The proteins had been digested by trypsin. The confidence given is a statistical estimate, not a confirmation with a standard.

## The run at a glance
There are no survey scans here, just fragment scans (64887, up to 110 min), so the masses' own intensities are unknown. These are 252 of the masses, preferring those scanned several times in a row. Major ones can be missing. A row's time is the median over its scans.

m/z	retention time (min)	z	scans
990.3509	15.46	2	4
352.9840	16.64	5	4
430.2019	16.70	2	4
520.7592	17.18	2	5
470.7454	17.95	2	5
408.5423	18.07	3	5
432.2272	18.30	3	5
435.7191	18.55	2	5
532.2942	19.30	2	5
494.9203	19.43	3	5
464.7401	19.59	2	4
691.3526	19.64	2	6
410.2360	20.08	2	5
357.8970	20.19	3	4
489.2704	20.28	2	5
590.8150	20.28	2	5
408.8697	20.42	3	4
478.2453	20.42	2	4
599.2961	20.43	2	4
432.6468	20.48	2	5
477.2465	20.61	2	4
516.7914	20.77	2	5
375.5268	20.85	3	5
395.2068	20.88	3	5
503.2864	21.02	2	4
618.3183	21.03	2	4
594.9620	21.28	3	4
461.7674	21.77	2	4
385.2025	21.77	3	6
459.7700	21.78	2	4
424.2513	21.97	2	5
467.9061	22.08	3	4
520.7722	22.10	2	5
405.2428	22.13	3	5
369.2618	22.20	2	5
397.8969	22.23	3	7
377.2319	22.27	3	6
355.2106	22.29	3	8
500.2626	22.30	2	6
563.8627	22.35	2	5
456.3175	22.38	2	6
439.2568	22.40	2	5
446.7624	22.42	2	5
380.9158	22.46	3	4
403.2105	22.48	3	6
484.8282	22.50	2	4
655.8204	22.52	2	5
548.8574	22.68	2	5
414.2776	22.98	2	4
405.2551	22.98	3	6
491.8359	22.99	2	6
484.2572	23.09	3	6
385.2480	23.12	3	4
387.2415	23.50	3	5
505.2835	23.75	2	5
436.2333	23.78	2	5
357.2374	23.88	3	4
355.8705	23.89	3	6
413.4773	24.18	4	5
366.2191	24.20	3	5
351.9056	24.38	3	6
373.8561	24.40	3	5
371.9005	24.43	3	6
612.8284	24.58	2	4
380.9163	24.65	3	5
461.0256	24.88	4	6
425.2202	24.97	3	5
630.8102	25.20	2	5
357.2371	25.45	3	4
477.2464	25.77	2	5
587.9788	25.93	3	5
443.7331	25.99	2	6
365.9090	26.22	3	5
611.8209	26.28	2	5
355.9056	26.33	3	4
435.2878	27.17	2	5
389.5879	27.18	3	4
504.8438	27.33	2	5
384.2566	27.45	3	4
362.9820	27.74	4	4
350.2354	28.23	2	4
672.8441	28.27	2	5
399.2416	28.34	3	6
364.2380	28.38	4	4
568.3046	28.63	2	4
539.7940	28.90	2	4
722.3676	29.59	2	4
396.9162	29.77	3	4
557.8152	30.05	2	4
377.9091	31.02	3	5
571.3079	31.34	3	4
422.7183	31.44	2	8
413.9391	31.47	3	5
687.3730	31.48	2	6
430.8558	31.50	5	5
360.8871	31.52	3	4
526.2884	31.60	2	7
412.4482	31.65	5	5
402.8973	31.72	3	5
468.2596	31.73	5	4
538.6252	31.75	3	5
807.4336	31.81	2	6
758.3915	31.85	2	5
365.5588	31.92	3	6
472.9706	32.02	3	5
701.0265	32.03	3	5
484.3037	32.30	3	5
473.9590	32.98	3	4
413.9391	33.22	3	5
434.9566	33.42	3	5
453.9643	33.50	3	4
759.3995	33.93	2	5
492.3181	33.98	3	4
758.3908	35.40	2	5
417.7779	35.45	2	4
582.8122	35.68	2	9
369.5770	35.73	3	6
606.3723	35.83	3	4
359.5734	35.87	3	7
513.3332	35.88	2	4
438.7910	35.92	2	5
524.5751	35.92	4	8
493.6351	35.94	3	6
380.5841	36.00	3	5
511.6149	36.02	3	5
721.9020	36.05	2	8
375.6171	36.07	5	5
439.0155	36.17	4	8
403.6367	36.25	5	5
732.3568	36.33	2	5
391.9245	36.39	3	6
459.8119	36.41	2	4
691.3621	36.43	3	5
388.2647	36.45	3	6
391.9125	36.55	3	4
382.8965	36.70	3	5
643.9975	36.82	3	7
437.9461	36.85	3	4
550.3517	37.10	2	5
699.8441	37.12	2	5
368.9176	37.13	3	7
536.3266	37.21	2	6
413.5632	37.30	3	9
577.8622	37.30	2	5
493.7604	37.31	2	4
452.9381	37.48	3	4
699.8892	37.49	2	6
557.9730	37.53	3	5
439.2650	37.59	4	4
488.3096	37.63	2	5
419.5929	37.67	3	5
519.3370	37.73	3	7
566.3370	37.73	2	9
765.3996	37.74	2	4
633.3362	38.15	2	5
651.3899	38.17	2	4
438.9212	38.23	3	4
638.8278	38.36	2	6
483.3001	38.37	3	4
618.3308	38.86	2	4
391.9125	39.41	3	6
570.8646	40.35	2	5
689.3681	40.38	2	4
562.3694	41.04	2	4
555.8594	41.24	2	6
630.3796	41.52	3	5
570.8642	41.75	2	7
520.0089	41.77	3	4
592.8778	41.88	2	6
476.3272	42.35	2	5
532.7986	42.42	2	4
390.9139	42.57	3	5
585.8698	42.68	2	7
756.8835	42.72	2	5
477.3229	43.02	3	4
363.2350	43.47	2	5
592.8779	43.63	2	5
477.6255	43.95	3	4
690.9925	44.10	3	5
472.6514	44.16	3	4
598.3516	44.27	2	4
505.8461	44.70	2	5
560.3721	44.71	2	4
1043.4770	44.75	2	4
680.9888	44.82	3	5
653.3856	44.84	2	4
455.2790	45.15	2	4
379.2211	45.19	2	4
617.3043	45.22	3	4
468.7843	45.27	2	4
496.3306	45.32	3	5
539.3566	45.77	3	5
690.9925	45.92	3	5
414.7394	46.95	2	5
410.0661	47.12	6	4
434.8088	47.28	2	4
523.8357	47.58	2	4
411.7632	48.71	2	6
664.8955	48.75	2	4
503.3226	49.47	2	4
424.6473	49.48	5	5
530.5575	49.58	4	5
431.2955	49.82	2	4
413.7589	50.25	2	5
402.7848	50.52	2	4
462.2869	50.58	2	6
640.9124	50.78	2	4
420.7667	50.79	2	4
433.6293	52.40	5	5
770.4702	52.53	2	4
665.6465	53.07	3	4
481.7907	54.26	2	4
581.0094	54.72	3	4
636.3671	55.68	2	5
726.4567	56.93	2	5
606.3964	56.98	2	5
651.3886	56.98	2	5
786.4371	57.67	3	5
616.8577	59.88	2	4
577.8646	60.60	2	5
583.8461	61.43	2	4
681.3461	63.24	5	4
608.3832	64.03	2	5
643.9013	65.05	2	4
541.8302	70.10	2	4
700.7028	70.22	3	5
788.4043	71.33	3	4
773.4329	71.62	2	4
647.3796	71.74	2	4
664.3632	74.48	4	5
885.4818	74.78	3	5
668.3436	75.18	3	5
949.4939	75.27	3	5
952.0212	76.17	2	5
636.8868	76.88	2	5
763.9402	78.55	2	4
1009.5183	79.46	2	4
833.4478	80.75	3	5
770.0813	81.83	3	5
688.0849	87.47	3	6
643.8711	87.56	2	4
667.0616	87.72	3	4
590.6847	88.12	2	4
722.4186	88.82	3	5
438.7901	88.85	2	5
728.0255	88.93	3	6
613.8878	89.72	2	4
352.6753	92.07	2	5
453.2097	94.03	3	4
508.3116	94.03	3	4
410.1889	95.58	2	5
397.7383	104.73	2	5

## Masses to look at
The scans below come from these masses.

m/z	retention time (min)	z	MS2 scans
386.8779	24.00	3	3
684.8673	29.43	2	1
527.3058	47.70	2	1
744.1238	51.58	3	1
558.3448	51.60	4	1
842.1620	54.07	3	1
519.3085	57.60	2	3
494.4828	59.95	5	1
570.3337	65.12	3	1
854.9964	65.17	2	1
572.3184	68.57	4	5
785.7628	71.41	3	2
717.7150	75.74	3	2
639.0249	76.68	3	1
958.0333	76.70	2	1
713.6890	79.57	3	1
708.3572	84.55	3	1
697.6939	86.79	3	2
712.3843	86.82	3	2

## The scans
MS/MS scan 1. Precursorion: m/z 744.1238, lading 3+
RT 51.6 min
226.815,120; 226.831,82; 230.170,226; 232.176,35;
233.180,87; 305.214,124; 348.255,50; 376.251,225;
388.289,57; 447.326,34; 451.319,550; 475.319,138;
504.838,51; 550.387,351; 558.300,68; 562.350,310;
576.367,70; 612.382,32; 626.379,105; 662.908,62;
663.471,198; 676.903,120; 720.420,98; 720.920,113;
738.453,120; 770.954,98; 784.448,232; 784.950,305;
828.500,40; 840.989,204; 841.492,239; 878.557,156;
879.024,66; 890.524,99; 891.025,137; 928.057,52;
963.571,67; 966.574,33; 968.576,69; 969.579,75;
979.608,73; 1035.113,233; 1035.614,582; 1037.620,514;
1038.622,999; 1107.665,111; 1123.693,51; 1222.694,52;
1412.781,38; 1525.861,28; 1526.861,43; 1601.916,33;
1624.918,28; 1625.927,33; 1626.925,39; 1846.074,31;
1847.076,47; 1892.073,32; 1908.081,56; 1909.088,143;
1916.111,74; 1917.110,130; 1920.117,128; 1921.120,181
Potential peptides:
  [+304.2071]-AVTK[+304.2071]DQTSQIVK[+304.2071]: 0.99
Fragment ions: 451.319 is y1+, 550.387 is y2+, 562.350 is b5++, 784.950 is b9++ iso1, 841.492 is b10++ iso1, 784.448 is b9++, 376.251 is b1+, 840.989 is b10++, 663.471 is y3+, 878.557 is y5+, 475.319 is b2+, 891.025 is b11++ iso1, 305.214 is tag ion, 738.453 is precursor-NH3+++, 676.903 is b7++, 720.920 is b8++ iso1, 1107.665 is y7+, 626.379 is b6++, 890.524 is b11++, 720.420 is b8++, 979.608 is y6+, 576.367 is b3+, 1222.694 is y8+, 928.057 is y11++, 504.838 is b4++, 1123.693 is b5+, 348.255 is a1+, 447.326 is a2+

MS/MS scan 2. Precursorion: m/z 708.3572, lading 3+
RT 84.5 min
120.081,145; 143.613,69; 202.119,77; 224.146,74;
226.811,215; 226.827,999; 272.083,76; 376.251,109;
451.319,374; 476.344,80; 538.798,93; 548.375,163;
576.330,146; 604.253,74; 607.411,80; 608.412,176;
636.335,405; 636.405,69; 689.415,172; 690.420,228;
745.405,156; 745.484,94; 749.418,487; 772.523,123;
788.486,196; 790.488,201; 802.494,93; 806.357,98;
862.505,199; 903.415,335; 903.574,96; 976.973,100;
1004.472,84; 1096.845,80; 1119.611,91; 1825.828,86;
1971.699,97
Potential peptides:
  [+304.2071]-AMELLEQTPNAW[+15.9949]M[+15.9949]PR: 0.65
  [+304.2071]-AMELLEQTPNAWM[+15.9949]P[+15.9949]R: 0.05
Positional isomers that this scan does not fully resolve.
Fragment ions (top candidate): 749.418 is b4+, 636.335 is b3+, 903.415 is y7+, 862.505 is b5+, 376.251 is b1+, 806.357 is y6+, 1119.611 is b7+, 1004.472 is y8+, 604.253 is y4-NH3+

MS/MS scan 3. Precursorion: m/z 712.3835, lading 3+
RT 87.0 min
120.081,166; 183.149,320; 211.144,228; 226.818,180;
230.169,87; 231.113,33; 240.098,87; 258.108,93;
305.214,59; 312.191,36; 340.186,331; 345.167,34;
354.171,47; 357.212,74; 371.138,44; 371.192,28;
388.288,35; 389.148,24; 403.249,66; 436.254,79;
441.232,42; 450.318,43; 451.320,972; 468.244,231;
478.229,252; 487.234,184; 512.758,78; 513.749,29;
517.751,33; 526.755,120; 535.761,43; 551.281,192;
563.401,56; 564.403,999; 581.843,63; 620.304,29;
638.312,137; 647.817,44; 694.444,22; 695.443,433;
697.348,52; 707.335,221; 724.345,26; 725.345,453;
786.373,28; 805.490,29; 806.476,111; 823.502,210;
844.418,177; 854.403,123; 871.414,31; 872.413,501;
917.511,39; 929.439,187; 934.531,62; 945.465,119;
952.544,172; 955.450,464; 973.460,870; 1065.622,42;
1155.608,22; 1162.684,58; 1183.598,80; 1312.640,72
Potential peptides:
  [+304.2071]-MDSSFTPIEQMLK[+304.2071]: 0.99
Fragment ions: 564.403 is y2+, 451.320 is y1+, 973.460 is b6+, 872.413 is b5+, 955.450 is b6-H2O+, 725.345 is b4+, 695.443 is y3+, 340.186 is internal PIE, 183.149 is internal PI-CO, 468.244 is internal PIEQ, 211.144 is internal PI, 707.335 is b4-H2O+, 823.502 is y4+, 551.281 is b2+, 844.418 is a5+, 952.544 is y5+, 120.081 is imm(F), 638.312 is b3+, 854.403 is b5-H2O+, 945.465 is a6+, 806.476 is y4-NH3+, 258.108 is internal EQ, 240.098 is internal EQ-H2O, 1183.598 is b8+, 436.254 is b1+, 1312.640 is b9+, 581.843 is y7++, 934.531 is y5-H2O+, 305.214 is tag ion, 1162.684 is y7+, 697.348 is a4+, 371.138 is internal EQM-H2O, 441.232 is internal TPIE, 1065.622 is y6+, 312.191 is internal TPI, 620.304 is b3-H2O+, 805.490 is y4-H2O+, 371.192 is internal IEQ, 389.148 is internal EQM, 1155.608 is a8+

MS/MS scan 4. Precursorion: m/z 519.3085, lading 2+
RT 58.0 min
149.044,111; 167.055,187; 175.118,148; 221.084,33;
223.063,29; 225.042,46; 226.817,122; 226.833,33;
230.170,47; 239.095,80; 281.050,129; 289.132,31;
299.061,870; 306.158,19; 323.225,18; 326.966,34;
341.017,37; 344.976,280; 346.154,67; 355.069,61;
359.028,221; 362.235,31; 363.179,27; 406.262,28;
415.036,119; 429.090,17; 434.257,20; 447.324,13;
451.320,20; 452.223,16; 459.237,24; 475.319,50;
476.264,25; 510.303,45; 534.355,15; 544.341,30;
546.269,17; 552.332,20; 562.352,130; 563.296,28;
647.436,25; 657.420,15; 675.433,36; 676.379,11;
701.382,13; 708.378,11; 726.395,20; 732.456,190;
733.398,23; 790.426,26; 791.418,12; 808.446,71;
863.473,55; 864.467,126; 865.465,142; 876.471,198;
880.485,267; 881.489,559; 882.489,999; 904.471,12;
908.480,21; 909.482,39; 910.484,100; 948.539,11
Potential peptides:
  [+304.2071]-GLSLGMR: 0.99
Fragment ions: 732.456 is b5+, 175.118 is y1+, 562.352 is b3+, 346.154 is y3-NH3+, 475.319 is b2+, 510.303 is precursor-H2O++, 675.433 is b4+, 289.132 is y2-NH3+, 362.235 is b1+, 544.341 is b3-H2O+, 563.296 is y5+, 363.179 is y3+, 476.264 is y4+, 647.436 is a4+, 459.237 is y4-NH3+, 306.158 is y2+, 546.269 is y5-NH3+, 657.420 is b4-H2O+, 534.355 is a3+, 447.324 is a2+, 676.379 is y6+

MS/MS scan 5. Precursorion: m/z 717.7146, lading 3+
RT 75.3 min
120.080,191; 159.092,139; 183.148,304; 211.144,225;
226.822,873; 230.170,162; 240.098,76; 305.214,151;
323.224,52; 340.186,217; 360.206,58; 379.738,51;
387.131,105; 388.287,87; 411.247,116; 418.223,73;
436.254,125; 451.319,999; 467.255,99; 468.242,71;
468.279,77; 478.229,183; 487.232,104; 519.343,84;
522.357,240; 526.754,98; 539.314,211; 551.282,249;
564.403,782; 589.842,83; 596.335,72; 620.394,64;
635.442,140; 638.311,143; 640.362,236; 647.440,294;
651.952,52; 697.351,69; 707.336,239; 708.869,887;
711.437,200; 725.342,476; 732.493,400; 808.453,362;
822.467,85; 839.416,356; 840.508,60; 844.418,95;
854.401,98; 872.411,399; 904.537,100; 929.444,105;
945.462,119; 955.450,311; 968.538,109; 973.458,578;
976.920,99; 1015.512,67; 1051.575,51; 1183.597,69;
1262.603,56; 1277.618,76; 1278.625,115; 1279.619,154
Compared with scan 3, the neutral mass is about 15.99 Da heavier. Recurring here: scan 3's b2+, b3+, b4+, b5+, b6+, b8+, y1+ and y2+. Moved by the same mass, divided by the ion's charge: scan 3's y3+ to 711.437, y5+ to 968.538, y7++ to 589.842.
Potential peptides:
  [+304.2071]-MDSSFTPIEQM[+15.9949]LK[+304.2071]: 0.99
Fragment ions: 451.319 is y1+, 564.403 is y2+, 973.458 is b6+, 725.342 is b4+, 872.411 is b5+, 955.450 is b6-H2O+, 183.148 is internal PI-CO, 647.440 is y3-CH4SO+, 551.282 is b2+, 707.336 is b4-H2O+, 640.362 is y8++, 211.144 is internal PI, 340.186 is internal PIE, 711.437 is y3+, 120.080 is imm(F), 305.214 is tag ion, 638.311 is b3+, 436.254 is b1+, 945.462 is a6+, 968.538 is y5+, 904.537 is y5-CH4SO+, 854.401 is b5-H2O+, 844.418 is a5+, 822.467 is y4-NH3+, 589.842 is y7++, 468.242 is internal PIEQ, 1183.597 is b8+, 697.351 is a4+

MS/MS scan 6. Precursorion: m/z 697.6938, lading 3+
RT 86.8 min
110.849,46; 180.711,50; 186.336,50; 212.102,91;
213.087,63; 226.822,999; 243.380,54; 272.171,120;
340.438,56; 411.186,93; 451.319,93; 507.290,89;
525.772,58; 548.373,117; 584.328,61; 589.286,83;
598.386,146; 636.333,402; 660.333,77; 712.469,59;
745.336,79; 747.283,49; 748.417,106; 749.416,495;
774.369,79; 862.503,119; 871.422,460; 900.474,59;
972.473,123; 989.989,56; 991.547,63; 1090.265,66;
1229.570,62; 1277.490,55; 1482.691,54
Potential peptides:
  [+304.2071]-AMELLEQTPNAWMPR: 0.99
Fragment ions: 749.416 is b4+, 871.422 is y7+, 636.333 is b3+, 972.473 is y8+, 272.171 is y2+, 862.503 is b5+, 212.102 is internal PN, 507.290 is b2+, 589.286 is y4+, 774.369 is y6+, 660.333 is y5+, 991.547 is b6+, 1229.570 is y10+

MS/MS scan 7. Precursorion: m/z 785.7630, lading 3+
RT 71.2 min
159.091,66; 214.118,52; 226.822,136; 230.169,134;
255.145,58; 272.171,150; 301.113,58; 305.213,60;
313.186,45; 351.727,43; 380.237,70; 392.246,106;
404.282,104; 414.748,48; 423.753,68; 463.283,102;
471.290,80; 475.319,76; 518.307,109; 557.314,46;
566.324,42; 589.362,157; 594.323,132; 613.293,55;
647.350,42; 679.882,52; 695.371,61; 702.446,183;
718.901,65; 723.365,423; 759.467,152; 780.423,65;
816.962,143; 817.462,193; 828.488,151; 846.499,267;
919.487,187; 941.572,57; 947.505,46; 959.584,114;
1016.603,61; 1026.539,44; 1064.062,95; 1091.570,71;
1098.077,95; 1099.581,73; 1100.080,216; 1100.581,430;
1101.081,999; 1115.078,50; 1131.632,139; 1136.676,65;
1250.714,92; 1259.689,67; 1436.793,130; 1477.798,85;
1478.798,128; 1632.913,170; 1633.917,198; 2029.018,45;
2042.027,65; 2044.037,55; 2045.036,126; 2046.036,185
Potential peptides:
  [+304.2071]-SAMEPVWNGK[+304.2071]EFVPR: 0.99
Fragment ions: 723.365 is b4+, 1633.917 is y11+ iso1, 817.462 is y11++ iso1, 919.487 is b6+, 1632.913 is y11+, 272.171 is y2+, 816.962 is y11++, 594.323 is b3+, 1436.793 is y9+, 518.307 is y4+, 392.246 is b1+, 463.283 is b2+, 1250.714 is y8+, 159.091 is imm(W), 718.901 is y9++, 1136.676 is y7+, 695.371 is a4+, 305.213 is tag ion, 255.145 is y2-NH3+, 647.350 is y5+, 566.324 is a3+

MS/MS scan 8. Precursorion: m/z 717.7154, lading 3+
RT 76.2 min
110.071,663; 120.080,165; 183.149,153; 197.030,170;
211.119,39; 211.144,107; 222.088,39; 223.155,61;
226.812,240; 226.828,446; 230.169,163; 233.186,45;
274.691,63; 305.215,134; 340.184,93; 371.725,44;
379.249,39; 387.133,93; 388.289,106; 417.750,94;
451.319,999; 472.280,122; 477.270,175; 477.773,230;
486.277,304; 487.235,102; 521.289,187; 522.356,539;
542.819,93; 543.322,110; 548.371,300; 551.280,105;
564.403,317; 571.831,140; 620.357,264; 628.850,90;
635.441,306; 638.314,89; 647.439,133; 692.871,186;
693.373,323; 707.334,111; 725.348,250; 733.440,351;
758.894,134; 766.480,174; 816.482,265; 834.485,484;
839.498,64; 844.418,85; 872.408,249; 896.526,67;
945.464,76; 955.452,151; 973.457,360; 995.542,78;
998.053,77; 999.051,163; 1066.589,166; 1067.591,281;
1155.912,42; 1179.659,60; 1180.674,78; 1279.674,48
Same precursor as scan 5. The peaks in common include that scan's b2+, b3+, b4+, b5+, b6+, y1+ and y2+.
Potential peptides:
  [+304.2071]-MDSSFTPIEQM[+15.9949]LK[+304.2071]: 0.99
Fragment ions: 451.319 is y1+, 973.457 is b6+, 564.403 is y2+, 725.348 is b4+, 872.408 is b5+, 120.080 is imm(F), 955.452 is b6-H2O+, 305.215 is tag ion, 647.439 is y3-CH4SO+, 707.334 is b4-H2O+, 551.280 is b2+, 340.184 is internal PIE, 638.314 is b3+, 844.418 is a5+, 945.464 is a6+, 839.498 is y4+
Likely co-fragmented peptide: [+304.2071]-SEVLTHIGNEMLAK[+304.2071] [z=3] - 521.289 is b2+, 522.356 is y2+, 620.357 is b3+, 635.441 is y3+, 733.440 is b4+, 766.480 is y4+, 834.485 is b5+, 1066.589 is y7+

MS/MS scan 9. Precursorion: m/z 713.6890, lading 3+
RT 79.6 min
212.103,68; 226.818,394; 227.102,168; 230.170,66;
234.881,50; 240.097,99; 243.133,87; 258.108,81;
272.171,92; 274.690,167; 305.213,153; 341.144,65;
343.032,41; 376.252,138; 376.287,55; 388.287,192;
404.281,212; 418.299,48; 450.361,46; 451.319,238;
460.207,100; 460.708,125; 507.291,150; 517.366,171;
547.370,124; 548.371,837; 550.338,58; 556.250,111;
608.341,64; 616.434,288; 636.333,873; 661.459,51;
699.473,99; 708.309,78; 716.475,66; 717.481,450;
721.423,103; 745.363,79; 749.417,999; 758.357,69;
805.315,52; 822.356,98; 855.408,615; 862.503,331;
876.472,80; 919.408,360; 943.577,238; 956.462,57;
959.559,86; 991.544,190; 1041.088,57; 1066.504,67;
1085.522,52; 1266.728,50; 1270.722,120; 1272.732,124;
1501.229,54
Relative to scan 6, the neutral mass is about 47.99 Da heavier. Recurring here: that scan's b2+, b3+, b4+, b5+, b6+ and y2+. Moved by the same mass: scan 6's y5+ to 708.309, y6+ to 822.356, y7+ to 919.408.
Potential peptides:
  [+304.2071]-AMELLEQTPNAW[+31.9898]M[+15.9949]PR: 0.85
Fragment ions: 749.417 is b4+, 636.333 is b3+, 855.408 is y7-CH4SO+, 919.408 is y7+, 862.503 is b5+, 991.544 is b6+, 305.213 is tag ion, 507.291 is b2+, 376.252 is b1+, 721.423 is a4+, 460.207 is y7++, 822.356 is y6+, 272.171 is y2+, 708.309 is y5+, 758.357 is y6-CH4SO+, 608.341 is a3+, 956.462 is y8-CH4SO+

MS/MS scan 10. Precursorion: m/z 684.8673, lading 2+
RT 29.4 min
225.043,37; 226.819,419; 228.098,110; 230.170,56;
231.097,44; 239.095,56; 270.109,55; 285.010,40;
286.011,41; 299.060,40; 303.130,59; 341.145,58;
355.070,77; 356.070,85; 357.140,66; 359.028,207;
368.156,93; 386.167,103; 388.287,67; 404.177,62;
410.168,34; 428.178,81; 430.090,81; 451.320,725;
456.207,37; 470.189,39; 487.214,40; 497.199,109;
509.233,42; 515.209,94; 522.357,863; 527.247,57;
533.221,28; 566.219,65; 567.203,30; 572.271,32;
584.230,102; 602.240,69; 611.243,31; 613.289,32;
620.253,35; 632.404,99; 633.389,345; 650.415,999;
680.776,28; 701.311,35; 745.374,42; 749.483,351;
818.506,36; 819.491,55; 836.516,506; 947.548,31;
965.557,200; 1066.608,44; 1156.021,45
Potential peptides:
  SSAGTESVQAK[+304.2071]: 0.99
Fragment ions: 650.415 is y3+, 522.357 is y2+, 451.320 is y1+, 836.516 is y5+, 749.483 is y4+, 633.389 is y3-NH3+, 965.557 is y6+, 228.098 is b3-H2O+, 386.167 is b5-H2O+, 632.404 is y3-H2O+, 515.209 is b6-H2O+, 602.240 is b7-H2O+, 404.177 is b5+, 303.130 is b4+, 819.491 is y5-NH3+, 231.097 is internal TE, 1066.608 is y7+, 818.506 is y5-H2O+, 620.253 is b7+, 701.311 is b8-H2O+, 947.548 is y6-H2O+, 533.221 is b6+

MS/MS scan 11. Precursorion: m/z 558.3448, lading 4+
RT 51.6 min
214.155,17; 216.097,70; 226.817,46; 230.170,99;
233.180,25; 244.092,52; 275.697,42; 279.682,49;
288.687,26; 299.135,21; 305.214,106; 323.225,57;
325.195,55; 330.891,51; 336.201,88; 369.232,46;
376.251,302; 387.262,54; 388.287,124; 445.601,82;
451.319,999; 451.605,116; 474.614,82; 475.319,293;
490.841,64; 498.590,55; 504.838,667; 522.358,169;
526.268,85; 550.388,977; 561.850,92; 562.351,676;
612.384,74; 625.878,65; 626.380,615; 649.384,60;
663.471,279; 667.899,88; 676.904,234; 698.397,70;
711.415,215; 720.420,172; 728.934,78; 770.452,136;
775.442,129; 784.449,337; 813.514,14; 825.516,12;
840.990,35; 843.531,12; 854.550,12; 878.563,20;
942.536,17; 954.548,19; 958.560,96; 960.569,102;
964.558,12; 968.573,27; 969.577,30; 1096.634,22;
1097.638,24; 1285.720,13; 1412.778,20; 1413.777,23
The same neutral mass as scan 1, at another charge and at about the same time. Recurring here: scan 1's b7++, b8++, b9++, b10++, y1+, y2+, y3+ and y5+.
Potential peptides:
  [+304.2071]-AVTK[+304.2071]DQTSQIVK[+304.2071]: 0.99
Fragment ions: 451.319 is y1+, 550.388 is y2+, 562.351 is b5++, 504.838 is b4++, 626.380 is b6++, 784.449 is b9++, 376.251 is b1+, 475.319 is b2+, 663.471 is y3+, 676.904 is b7++, 711.415 is b8-H2O++, 720.420 is b8++, 775.442 is b9-H2O++, 305.214 is tag ion, 667.899 is b7-H2O++, 216.097 is internal SQ, 649.384 is internal TK[+304.2071]D, 244.092 is internal DQ, 275.697 is y2++, 840.990 is b10++, 878.563 is y5+

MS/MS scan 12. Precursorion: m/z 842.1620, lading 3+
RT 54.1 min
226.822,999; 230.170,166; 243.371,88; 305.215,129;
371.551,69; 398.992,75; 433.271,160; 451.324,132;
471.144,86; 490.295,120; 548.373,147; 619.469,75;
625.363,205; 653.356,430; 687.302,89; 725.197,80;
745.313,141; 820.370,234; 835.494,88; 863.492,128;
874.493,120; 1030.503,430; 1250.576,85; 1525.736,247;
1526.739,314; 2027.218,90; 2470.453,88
Potential peptides: unknown

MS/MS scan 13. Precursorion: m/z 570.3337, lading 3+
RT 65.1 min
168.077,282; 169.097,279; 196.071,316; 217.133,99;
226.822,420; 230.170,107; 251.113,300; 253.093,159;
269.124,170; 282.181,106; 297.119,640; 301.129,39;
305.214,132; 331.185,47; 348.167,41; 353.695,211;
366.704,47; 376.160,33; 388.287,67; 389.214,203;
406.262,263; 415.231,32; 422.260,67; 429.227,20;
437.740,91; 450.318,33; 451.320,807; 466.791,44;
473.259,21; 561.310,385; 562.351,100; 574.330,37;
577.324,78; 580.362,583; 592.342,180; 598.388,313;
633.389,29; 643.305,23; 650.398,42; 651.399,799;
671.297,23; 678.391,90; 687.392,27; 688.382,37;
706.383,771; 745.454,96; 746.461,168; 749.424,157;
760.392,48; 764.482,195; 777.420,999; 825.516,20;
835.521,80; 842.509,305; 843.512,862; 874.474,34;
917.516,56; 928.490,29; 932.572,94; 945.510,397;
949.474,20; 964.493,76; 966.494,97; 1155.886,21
Potential peptides:
  [+304.2071]-TWNAPAIAEK[+304.2071]: 0.99
Fragment ions: 777.420 is b4+, 451.320 is y1+, 651.399 is y3+, 706.383 is b3+, 580.362 is y2+, 945.510 is b6+, 169.097 is internal AP, 406.262 is b1+, 764.482 is y4+, 592.342 is b2+, 749.424 is a4+, 305.214 is tag ion, 282.181 is internal PAI, 562.351 is y2-H2O+, 932.572 is y6+, 678.391 is a3+, 835.521 is y5+, 917.516 is a6+, 760.392 is b4-NH3+, 466.791 is y6++, 301.129 is internal WN, 574.330 is b2-H2O+, 874.474 is b5+, 633.389 is y3-H2O+, 928.490 is b6-NH3+

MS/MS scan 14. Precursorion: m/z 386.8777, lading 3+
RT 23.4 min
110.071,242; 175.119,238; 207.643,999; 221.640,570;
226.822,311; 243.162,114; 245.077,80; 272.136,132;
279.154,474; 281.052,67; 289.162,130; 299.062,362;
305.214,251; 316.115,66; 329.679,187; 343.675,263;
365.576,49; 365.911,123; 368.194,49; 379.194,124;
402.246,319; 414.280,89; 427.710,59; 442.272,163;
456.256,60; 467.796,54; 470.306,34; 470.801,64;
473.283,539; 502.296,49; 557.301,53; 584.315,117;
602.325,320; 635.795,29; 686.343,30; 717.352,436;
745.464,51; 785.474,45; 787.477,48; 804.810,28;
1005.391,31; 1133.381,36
Potential peptides:
  [+304.2071]-HDEALNR: 0.99
Fragment ions: 221.640 is b1++, 473.283 is y4+, 279.154 is b2++, 717.352 is y6+, 602.325 is y5+, 402.246 is y3+, 343.675 is b3++, 305.214 is tag ion, 110.071 is imm(H), 175.119 is y1+, 442.272 is b1+, 272.136 is y2-NH3+, 289.162 is y2+, 379.194 is b4++, 584.315 is y5-H2O+, 414.280 is a1+, 245.077 is internal DE, 316.115 is internal DEA, 456.256 is y4-NH3+, 557.301 is b2+, 686.343 is b3+

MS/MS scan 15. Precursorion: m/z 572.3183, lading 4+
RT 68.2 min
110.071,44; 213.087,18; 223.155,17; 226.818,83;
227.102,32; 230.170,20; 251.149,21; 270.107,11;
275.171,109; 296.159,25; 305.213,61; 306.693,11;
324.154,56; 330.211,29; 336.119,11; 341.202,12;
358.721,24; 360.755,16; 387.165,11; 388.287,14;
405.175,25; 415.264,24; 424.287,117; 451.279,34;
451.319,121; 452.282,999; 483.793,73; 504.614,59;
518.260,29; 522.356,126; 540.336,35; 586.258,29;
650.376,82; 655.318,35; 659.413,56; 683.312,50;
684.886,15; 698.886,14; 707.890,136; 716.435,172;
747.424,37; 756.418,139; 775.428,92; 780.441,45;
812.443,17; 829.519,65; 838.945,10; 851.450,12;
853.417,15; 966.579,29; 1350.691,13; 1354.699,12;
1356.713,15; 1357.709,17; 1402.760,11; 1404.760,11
Potential peptides:
  [+304.2071]-FPPEPN[+0.9840]GYLHLGHAK[+304.2071]: 0.50
  [+304.2071]-FPPEPN[+0.9840]GYLHIGHAK[+304.2071]: 0.50
Mass alone cannot separate the I and L versions.
Fragment ions (top candidate): 452.282 is b1+, 716.435 is y4+, 756.418 is y11++, 707.890 is y10++, 522.356 is y2+, 451.319 is y1+, 424.287 is a1+, 775.428 is b4+, 650.376 is y9++, 483.793 is y6++, 829.519 is y5+, 305.213 is tag ion, 504.614 is y11+++, 324.154 is internal PPE, 659.413 is y3+, 683.312 is internal PN[+0.9840]GYLH, 110.071 is imm(H), 540.336 is y7++, 227.102 is internal PE, 330.211 is y3++, 966.579 is y6+, 415.264 is y5++, 358.721 is y4++, 251.149 is internal LH, 213.087 is internal PN[+0.9840], 223.155 is internal LH-CO, 270.107 is internal PN[+0.9840]G, 336.119 is internal N[+0.9840]GY

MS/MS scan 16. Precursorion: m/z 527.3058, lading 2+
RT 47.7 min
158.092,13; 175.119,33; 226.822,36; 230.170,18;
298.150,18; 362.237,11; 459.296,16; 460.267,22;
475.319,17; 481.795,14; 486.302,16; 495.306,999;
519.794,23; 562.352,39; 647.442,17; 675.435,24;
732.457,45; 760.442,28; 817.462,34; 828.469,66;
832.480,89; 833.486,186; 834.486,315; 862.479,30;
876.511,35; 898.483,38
Compared with scan 4, the neutral mass is about 15.99 Da heavier. Shared peaks include that scan's b1+, b2+, b3+, b4+, b5+ and y1+.
Potential peptides:
  [+304.2071]-GLSLGM[+15.9949]R: 0.90
Fragment ions: 495.306 is precursor-CH4SO++, 732.457 is b5+, 562.352 is b3+, 175.119 is y1+, 675.435 is b4+, 647.442 is a4+, 475.319 is b2+, 158.092 is y1-NH3+, 362.237 is b1+

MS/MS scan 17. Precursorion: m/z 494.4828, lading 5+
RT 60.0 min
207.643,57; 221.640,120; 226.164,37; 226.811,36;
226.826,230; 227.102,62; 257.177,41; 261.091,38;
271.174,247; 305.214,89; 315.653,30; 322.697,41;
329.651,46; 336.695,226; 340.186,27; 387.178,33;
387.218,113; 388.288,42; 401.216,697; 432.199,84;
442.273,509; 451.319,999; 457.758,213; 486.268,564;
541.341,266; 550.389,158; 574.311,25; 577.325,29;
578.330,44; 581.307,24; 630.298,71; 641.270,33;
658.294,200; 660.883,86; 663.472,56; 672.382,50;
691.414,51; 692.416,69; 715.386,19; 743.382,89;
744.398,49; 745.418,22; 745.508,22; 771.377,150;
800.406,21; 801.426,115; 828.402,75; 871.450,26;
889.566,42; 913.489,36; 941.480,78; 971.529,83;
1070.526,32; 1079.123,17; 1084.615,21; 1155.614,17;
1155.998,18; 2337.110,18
Potential peptides:
  [+304.2071]-HVMELGIPNM[+15.9949]HPELVK[+304.2071]: 0.85
Fragment ions: 451.319 is y1+, 401.216 is b4++, 486.268 is b6++, 442.273 is b1+, 541.341 is b2+, 271.174 is b2++, 336.695 is b3++, 457.758 is b5++, 550.389 is y2+, 221.640 is b1++, 801.426 is b4+, 305.214 is tag ion, 971.529 is b6+, 227.102 is internal PE, 663.472 is y3+, 672.382 is b3+, 578.330 is y7-H2O++, 889.566 is y5+, 261.091 is internal ME, 226.164 is y1++, 340.186 is internal PEL, 1084.615 is b7+

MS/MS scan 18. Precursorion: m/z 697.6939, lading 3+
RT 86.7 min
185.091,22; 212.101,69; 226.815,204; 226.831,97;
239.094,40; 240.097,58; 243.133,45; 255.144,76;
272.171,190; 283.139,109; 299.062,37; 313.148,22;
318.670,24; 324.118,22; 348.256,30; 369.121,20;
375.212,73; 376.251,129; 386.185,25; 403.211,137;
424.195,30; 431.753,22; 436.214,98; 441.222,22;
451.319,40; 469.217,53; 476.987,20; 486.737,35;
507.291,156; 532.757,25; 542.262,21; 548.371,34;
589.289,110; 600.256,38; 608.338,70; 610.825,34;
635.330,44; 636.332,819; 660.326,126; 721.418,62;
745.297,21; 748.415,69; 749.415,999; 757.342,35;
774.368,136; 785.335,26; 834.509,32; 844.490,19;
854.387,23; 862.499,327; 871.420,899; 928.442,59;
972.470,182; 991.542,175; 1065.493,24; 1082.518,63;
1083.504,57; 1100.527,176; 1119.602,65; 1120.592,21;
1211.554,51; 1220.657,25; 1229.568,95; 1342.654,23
Same precursor as scan 6 and at about the same time. The peaks in common include scan 6's b6+, y2+, y4+, y5+, y6+, y7+, y8+ and y10+.
Potential peptides:
  [+304.2071]-AMELLEQTPNAWMPR: 0.99
Fragment ions: 749.415 is b4+, 871.420 is y7+, 636.332 is b3+, 862.499 is b5+, 272.171 is y2+, 972.470 is y8+, 1100.527 is y9+, 991.542 is b6+, 507.291 is b2+, 403.211 is y3+, 774.368 is y6+, 376.251 is b1+, 660.326 is y5+, 589.289 is y4+, 283.139 is internal PNA, 436.214 is y7++, 1229.568 is y10+, 255.144 is y2-NH3+, 608.338 is a3+, 212.101 is internal PN, 1119.602 is b7+, 1082.518 is y9-H2O+, 721.418 is a4+, 1083.504 is y9-NH3+, 469.217 is internal PNAW, 1211.554 is y10-H2O+, 243.133 is internal EL, 600.256 is internal PNAWM, 757.342 is y6-NH3+, 486.737 is y8++, 834.509 is a5+, 348.256 is a1+, 386.185 is y3-NH3+, 1220.657 is b8+, 854.387 is y7-NH3+, 1342.654 is y11+, 313.148 is internal TPN, 844.490 is b5-H2O+

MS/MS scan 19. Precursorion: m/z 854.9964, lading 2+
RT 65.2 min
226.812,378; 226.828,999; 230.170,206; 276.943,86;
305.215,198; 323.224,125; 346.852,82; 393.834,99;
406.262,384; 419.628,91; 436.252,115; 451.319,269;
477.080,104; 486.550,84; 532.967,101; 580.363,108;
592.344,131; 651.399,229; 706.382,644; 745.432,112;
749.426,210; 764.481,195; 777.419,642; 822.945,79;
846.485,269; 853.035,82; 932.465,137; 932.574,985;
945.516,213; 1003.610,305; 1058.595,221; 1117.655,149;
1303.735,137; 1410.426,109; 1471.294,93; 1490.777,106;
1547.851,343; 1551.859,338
Same neutral mass as scan 13, in a different charge state and at about the same time. Shared peaks include scan 13's b3+, b4+, b6+, y1+, y2+, y3+, y4+ and y6+.
Potential peptides:
  [+304.2071]-TWNAPAIAEK[+304.2071]: 0.99
Fragment ions: 932.574 is y6+, 706.382 is b3+, 777.419 is b4+, 406.262 is b1+, 1003.610 is y7+, 451.319 is y1+, 846.485 is precursor-NH3++, 651.399 is y3+, 1058.595 is b7+, 945.516 is b6+, 749.426 is a4+, 305.215 is tag ion, 764.481 is y4+, 1117.655 is y8+, 1303.735 is y9+, 592.344 is b2+, 580.363 is y2+

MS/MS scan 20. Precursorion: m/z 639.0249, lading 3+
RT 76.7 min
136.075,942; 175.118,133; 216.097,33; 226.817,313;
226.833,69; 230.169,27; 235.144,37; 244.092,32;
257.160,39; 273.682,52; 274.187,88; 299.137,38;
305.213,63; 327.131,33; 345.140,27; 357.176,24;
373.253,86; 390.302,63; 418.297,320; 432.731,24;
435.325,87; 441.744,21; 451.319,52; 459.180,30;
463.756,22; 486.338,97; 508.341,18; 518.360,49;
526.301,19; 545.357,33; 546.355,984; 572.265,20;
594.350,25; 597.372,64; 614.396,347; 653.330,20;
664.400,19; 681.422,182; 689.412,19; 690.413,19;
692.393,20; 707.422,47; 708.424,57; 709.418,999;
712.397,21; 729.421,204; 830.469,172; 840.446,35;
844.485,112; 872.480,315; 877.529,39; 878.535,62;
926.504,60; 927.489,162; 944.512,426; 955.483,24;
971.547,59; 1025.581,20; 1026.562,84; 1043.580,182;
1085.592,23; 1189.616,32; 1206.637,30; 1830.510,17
Potential peptides:
  [+304.2071]-LQYYVNTDQLVVR: 0.99
Fragment ions: 709.418 is b3+, 546.355 is b2+, 136.075 is imm(Y), 944.512 is y8+, 614.396 is y5+, 418.297 is b1+, 872.480 is b4+, 729.421 is y6+, 1043.580 is y9+, 681.422 is a3+, 830.469 is y7+, 927.489 is y8-NH3+, 175.118 is y1+, 844.485 is a4+, 486.338 is y4+, 274.187 is y2+, 373.253 is y3+, 1026.562 is y9-NH3+, 597.372 is y5-NH3+, 390.302 is a1+, 305.213 is tag ion, 926.504 is y8-H2O+, 971.547 is b5+, 518.360 is a2+, 257.160 is y2-NH3+, 299.137 is internal YY-CO, 327.131 is internal YY, 216.097 is internal NT, 1189.616 is y10-NH3+, 244.092 is internal DQ, 459.180 is internal NTDQ, 1206.637 is y10+, 345.140 is internal TDQ, 357.176 is internal DQL, 1085.592 is b6+, 463.756 is y8-H2O++, 712.397 is y6-NH3+, 692.393 is b3-NH3+

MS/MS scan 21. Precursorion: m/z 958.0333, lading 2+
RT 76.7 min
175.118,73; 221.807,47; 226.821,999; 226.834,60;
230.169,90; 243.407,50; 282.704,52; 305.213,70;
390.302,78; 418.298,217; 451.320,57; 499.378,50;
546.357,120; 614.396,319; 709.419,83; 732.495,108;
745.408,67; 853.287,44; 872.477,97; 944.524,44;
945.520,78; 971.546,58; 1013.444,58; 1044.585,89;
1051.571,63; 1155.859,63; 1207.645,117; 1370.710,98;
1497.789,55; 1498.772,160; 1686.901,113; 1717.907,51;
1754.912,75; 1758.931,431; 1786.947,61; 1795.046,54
Same neutral mass as scan 20, at another charge and at about the same time. Shared peaks include scan 20's b1+, b2+, b3+, b4+, b5+, y1+, y5+ and y8+.
Potential peptides:
  [+304.2071]-LQYYVNTDQLVVR: 0.99
Fragment ions: 614.396 is y5+, 418.298 is b1+, 546.357 is b2+, 872.477 is b4+, 709.419 is b3+, 390.302 is a1+, 175.118 is y1+, 305.213 is tag ion, 971.546 is b5+, 1497.789 is y12+, 944.524 is y8+

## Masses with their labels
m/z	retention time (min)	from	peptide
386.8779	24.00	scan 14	[+304.2071]-HDEALNR
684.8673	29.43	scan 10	SSAGTESVQAK[+304.2071]
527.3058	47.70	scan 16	[+304.2071]-GLSLGM[+15.9949]R
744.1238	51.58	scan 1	[+304.2071]-AVTK[+304.2071]DQTSQIVK[+304.2071]
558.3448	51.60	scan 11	[+304.2071]-AVTK[+304.2071]DQTSQIVK[+304.2071]
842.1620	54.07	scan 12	unknown
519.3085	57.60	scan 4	[+304.2071]-GLSLGMR
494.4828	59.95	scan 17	[+304.2071]-HVMELGIPNM[+15.9949]HPELVK[+304.2071]
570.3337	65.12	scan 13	[+304.2071]-TWNAPAIAEK[+304.2071]
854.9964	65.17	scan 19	[+304.2071]-TWNAPAIAEK[+304.2071]
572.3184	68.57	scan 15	[+304.2071]-FPPEPN[+0.9840]GYLHLGHAK[+304.2071] (I or L uncertain)
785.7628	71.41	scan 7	[+304.2071]-SAMEPVWNGK[+304.2071]EFVPR
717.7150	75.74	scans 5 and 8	[+304.2071]-MDSSFTPIEQM[+15.9949]LK[+304.2071]
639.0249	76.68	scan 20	[+304.2071]-LQYYVNTDQLVVR
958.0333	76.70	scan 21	[+304.2071]-LQYYVNTDQLVVR
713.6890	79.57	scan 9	[+304.2071]-AMELLEQTPNAW[+31.9898]M[+15.9949]PR
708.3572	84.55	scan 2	[+304.2071]-AMELLEQTPNAW[+15.9949]M[+15.9949]PR (uncertain)
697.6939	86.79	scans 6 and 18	[+304.2071]-AMELLEQTPNAWMPR
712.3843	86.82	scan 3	[+304.2071]-MDSSFTPIEQMLK[+304.2071]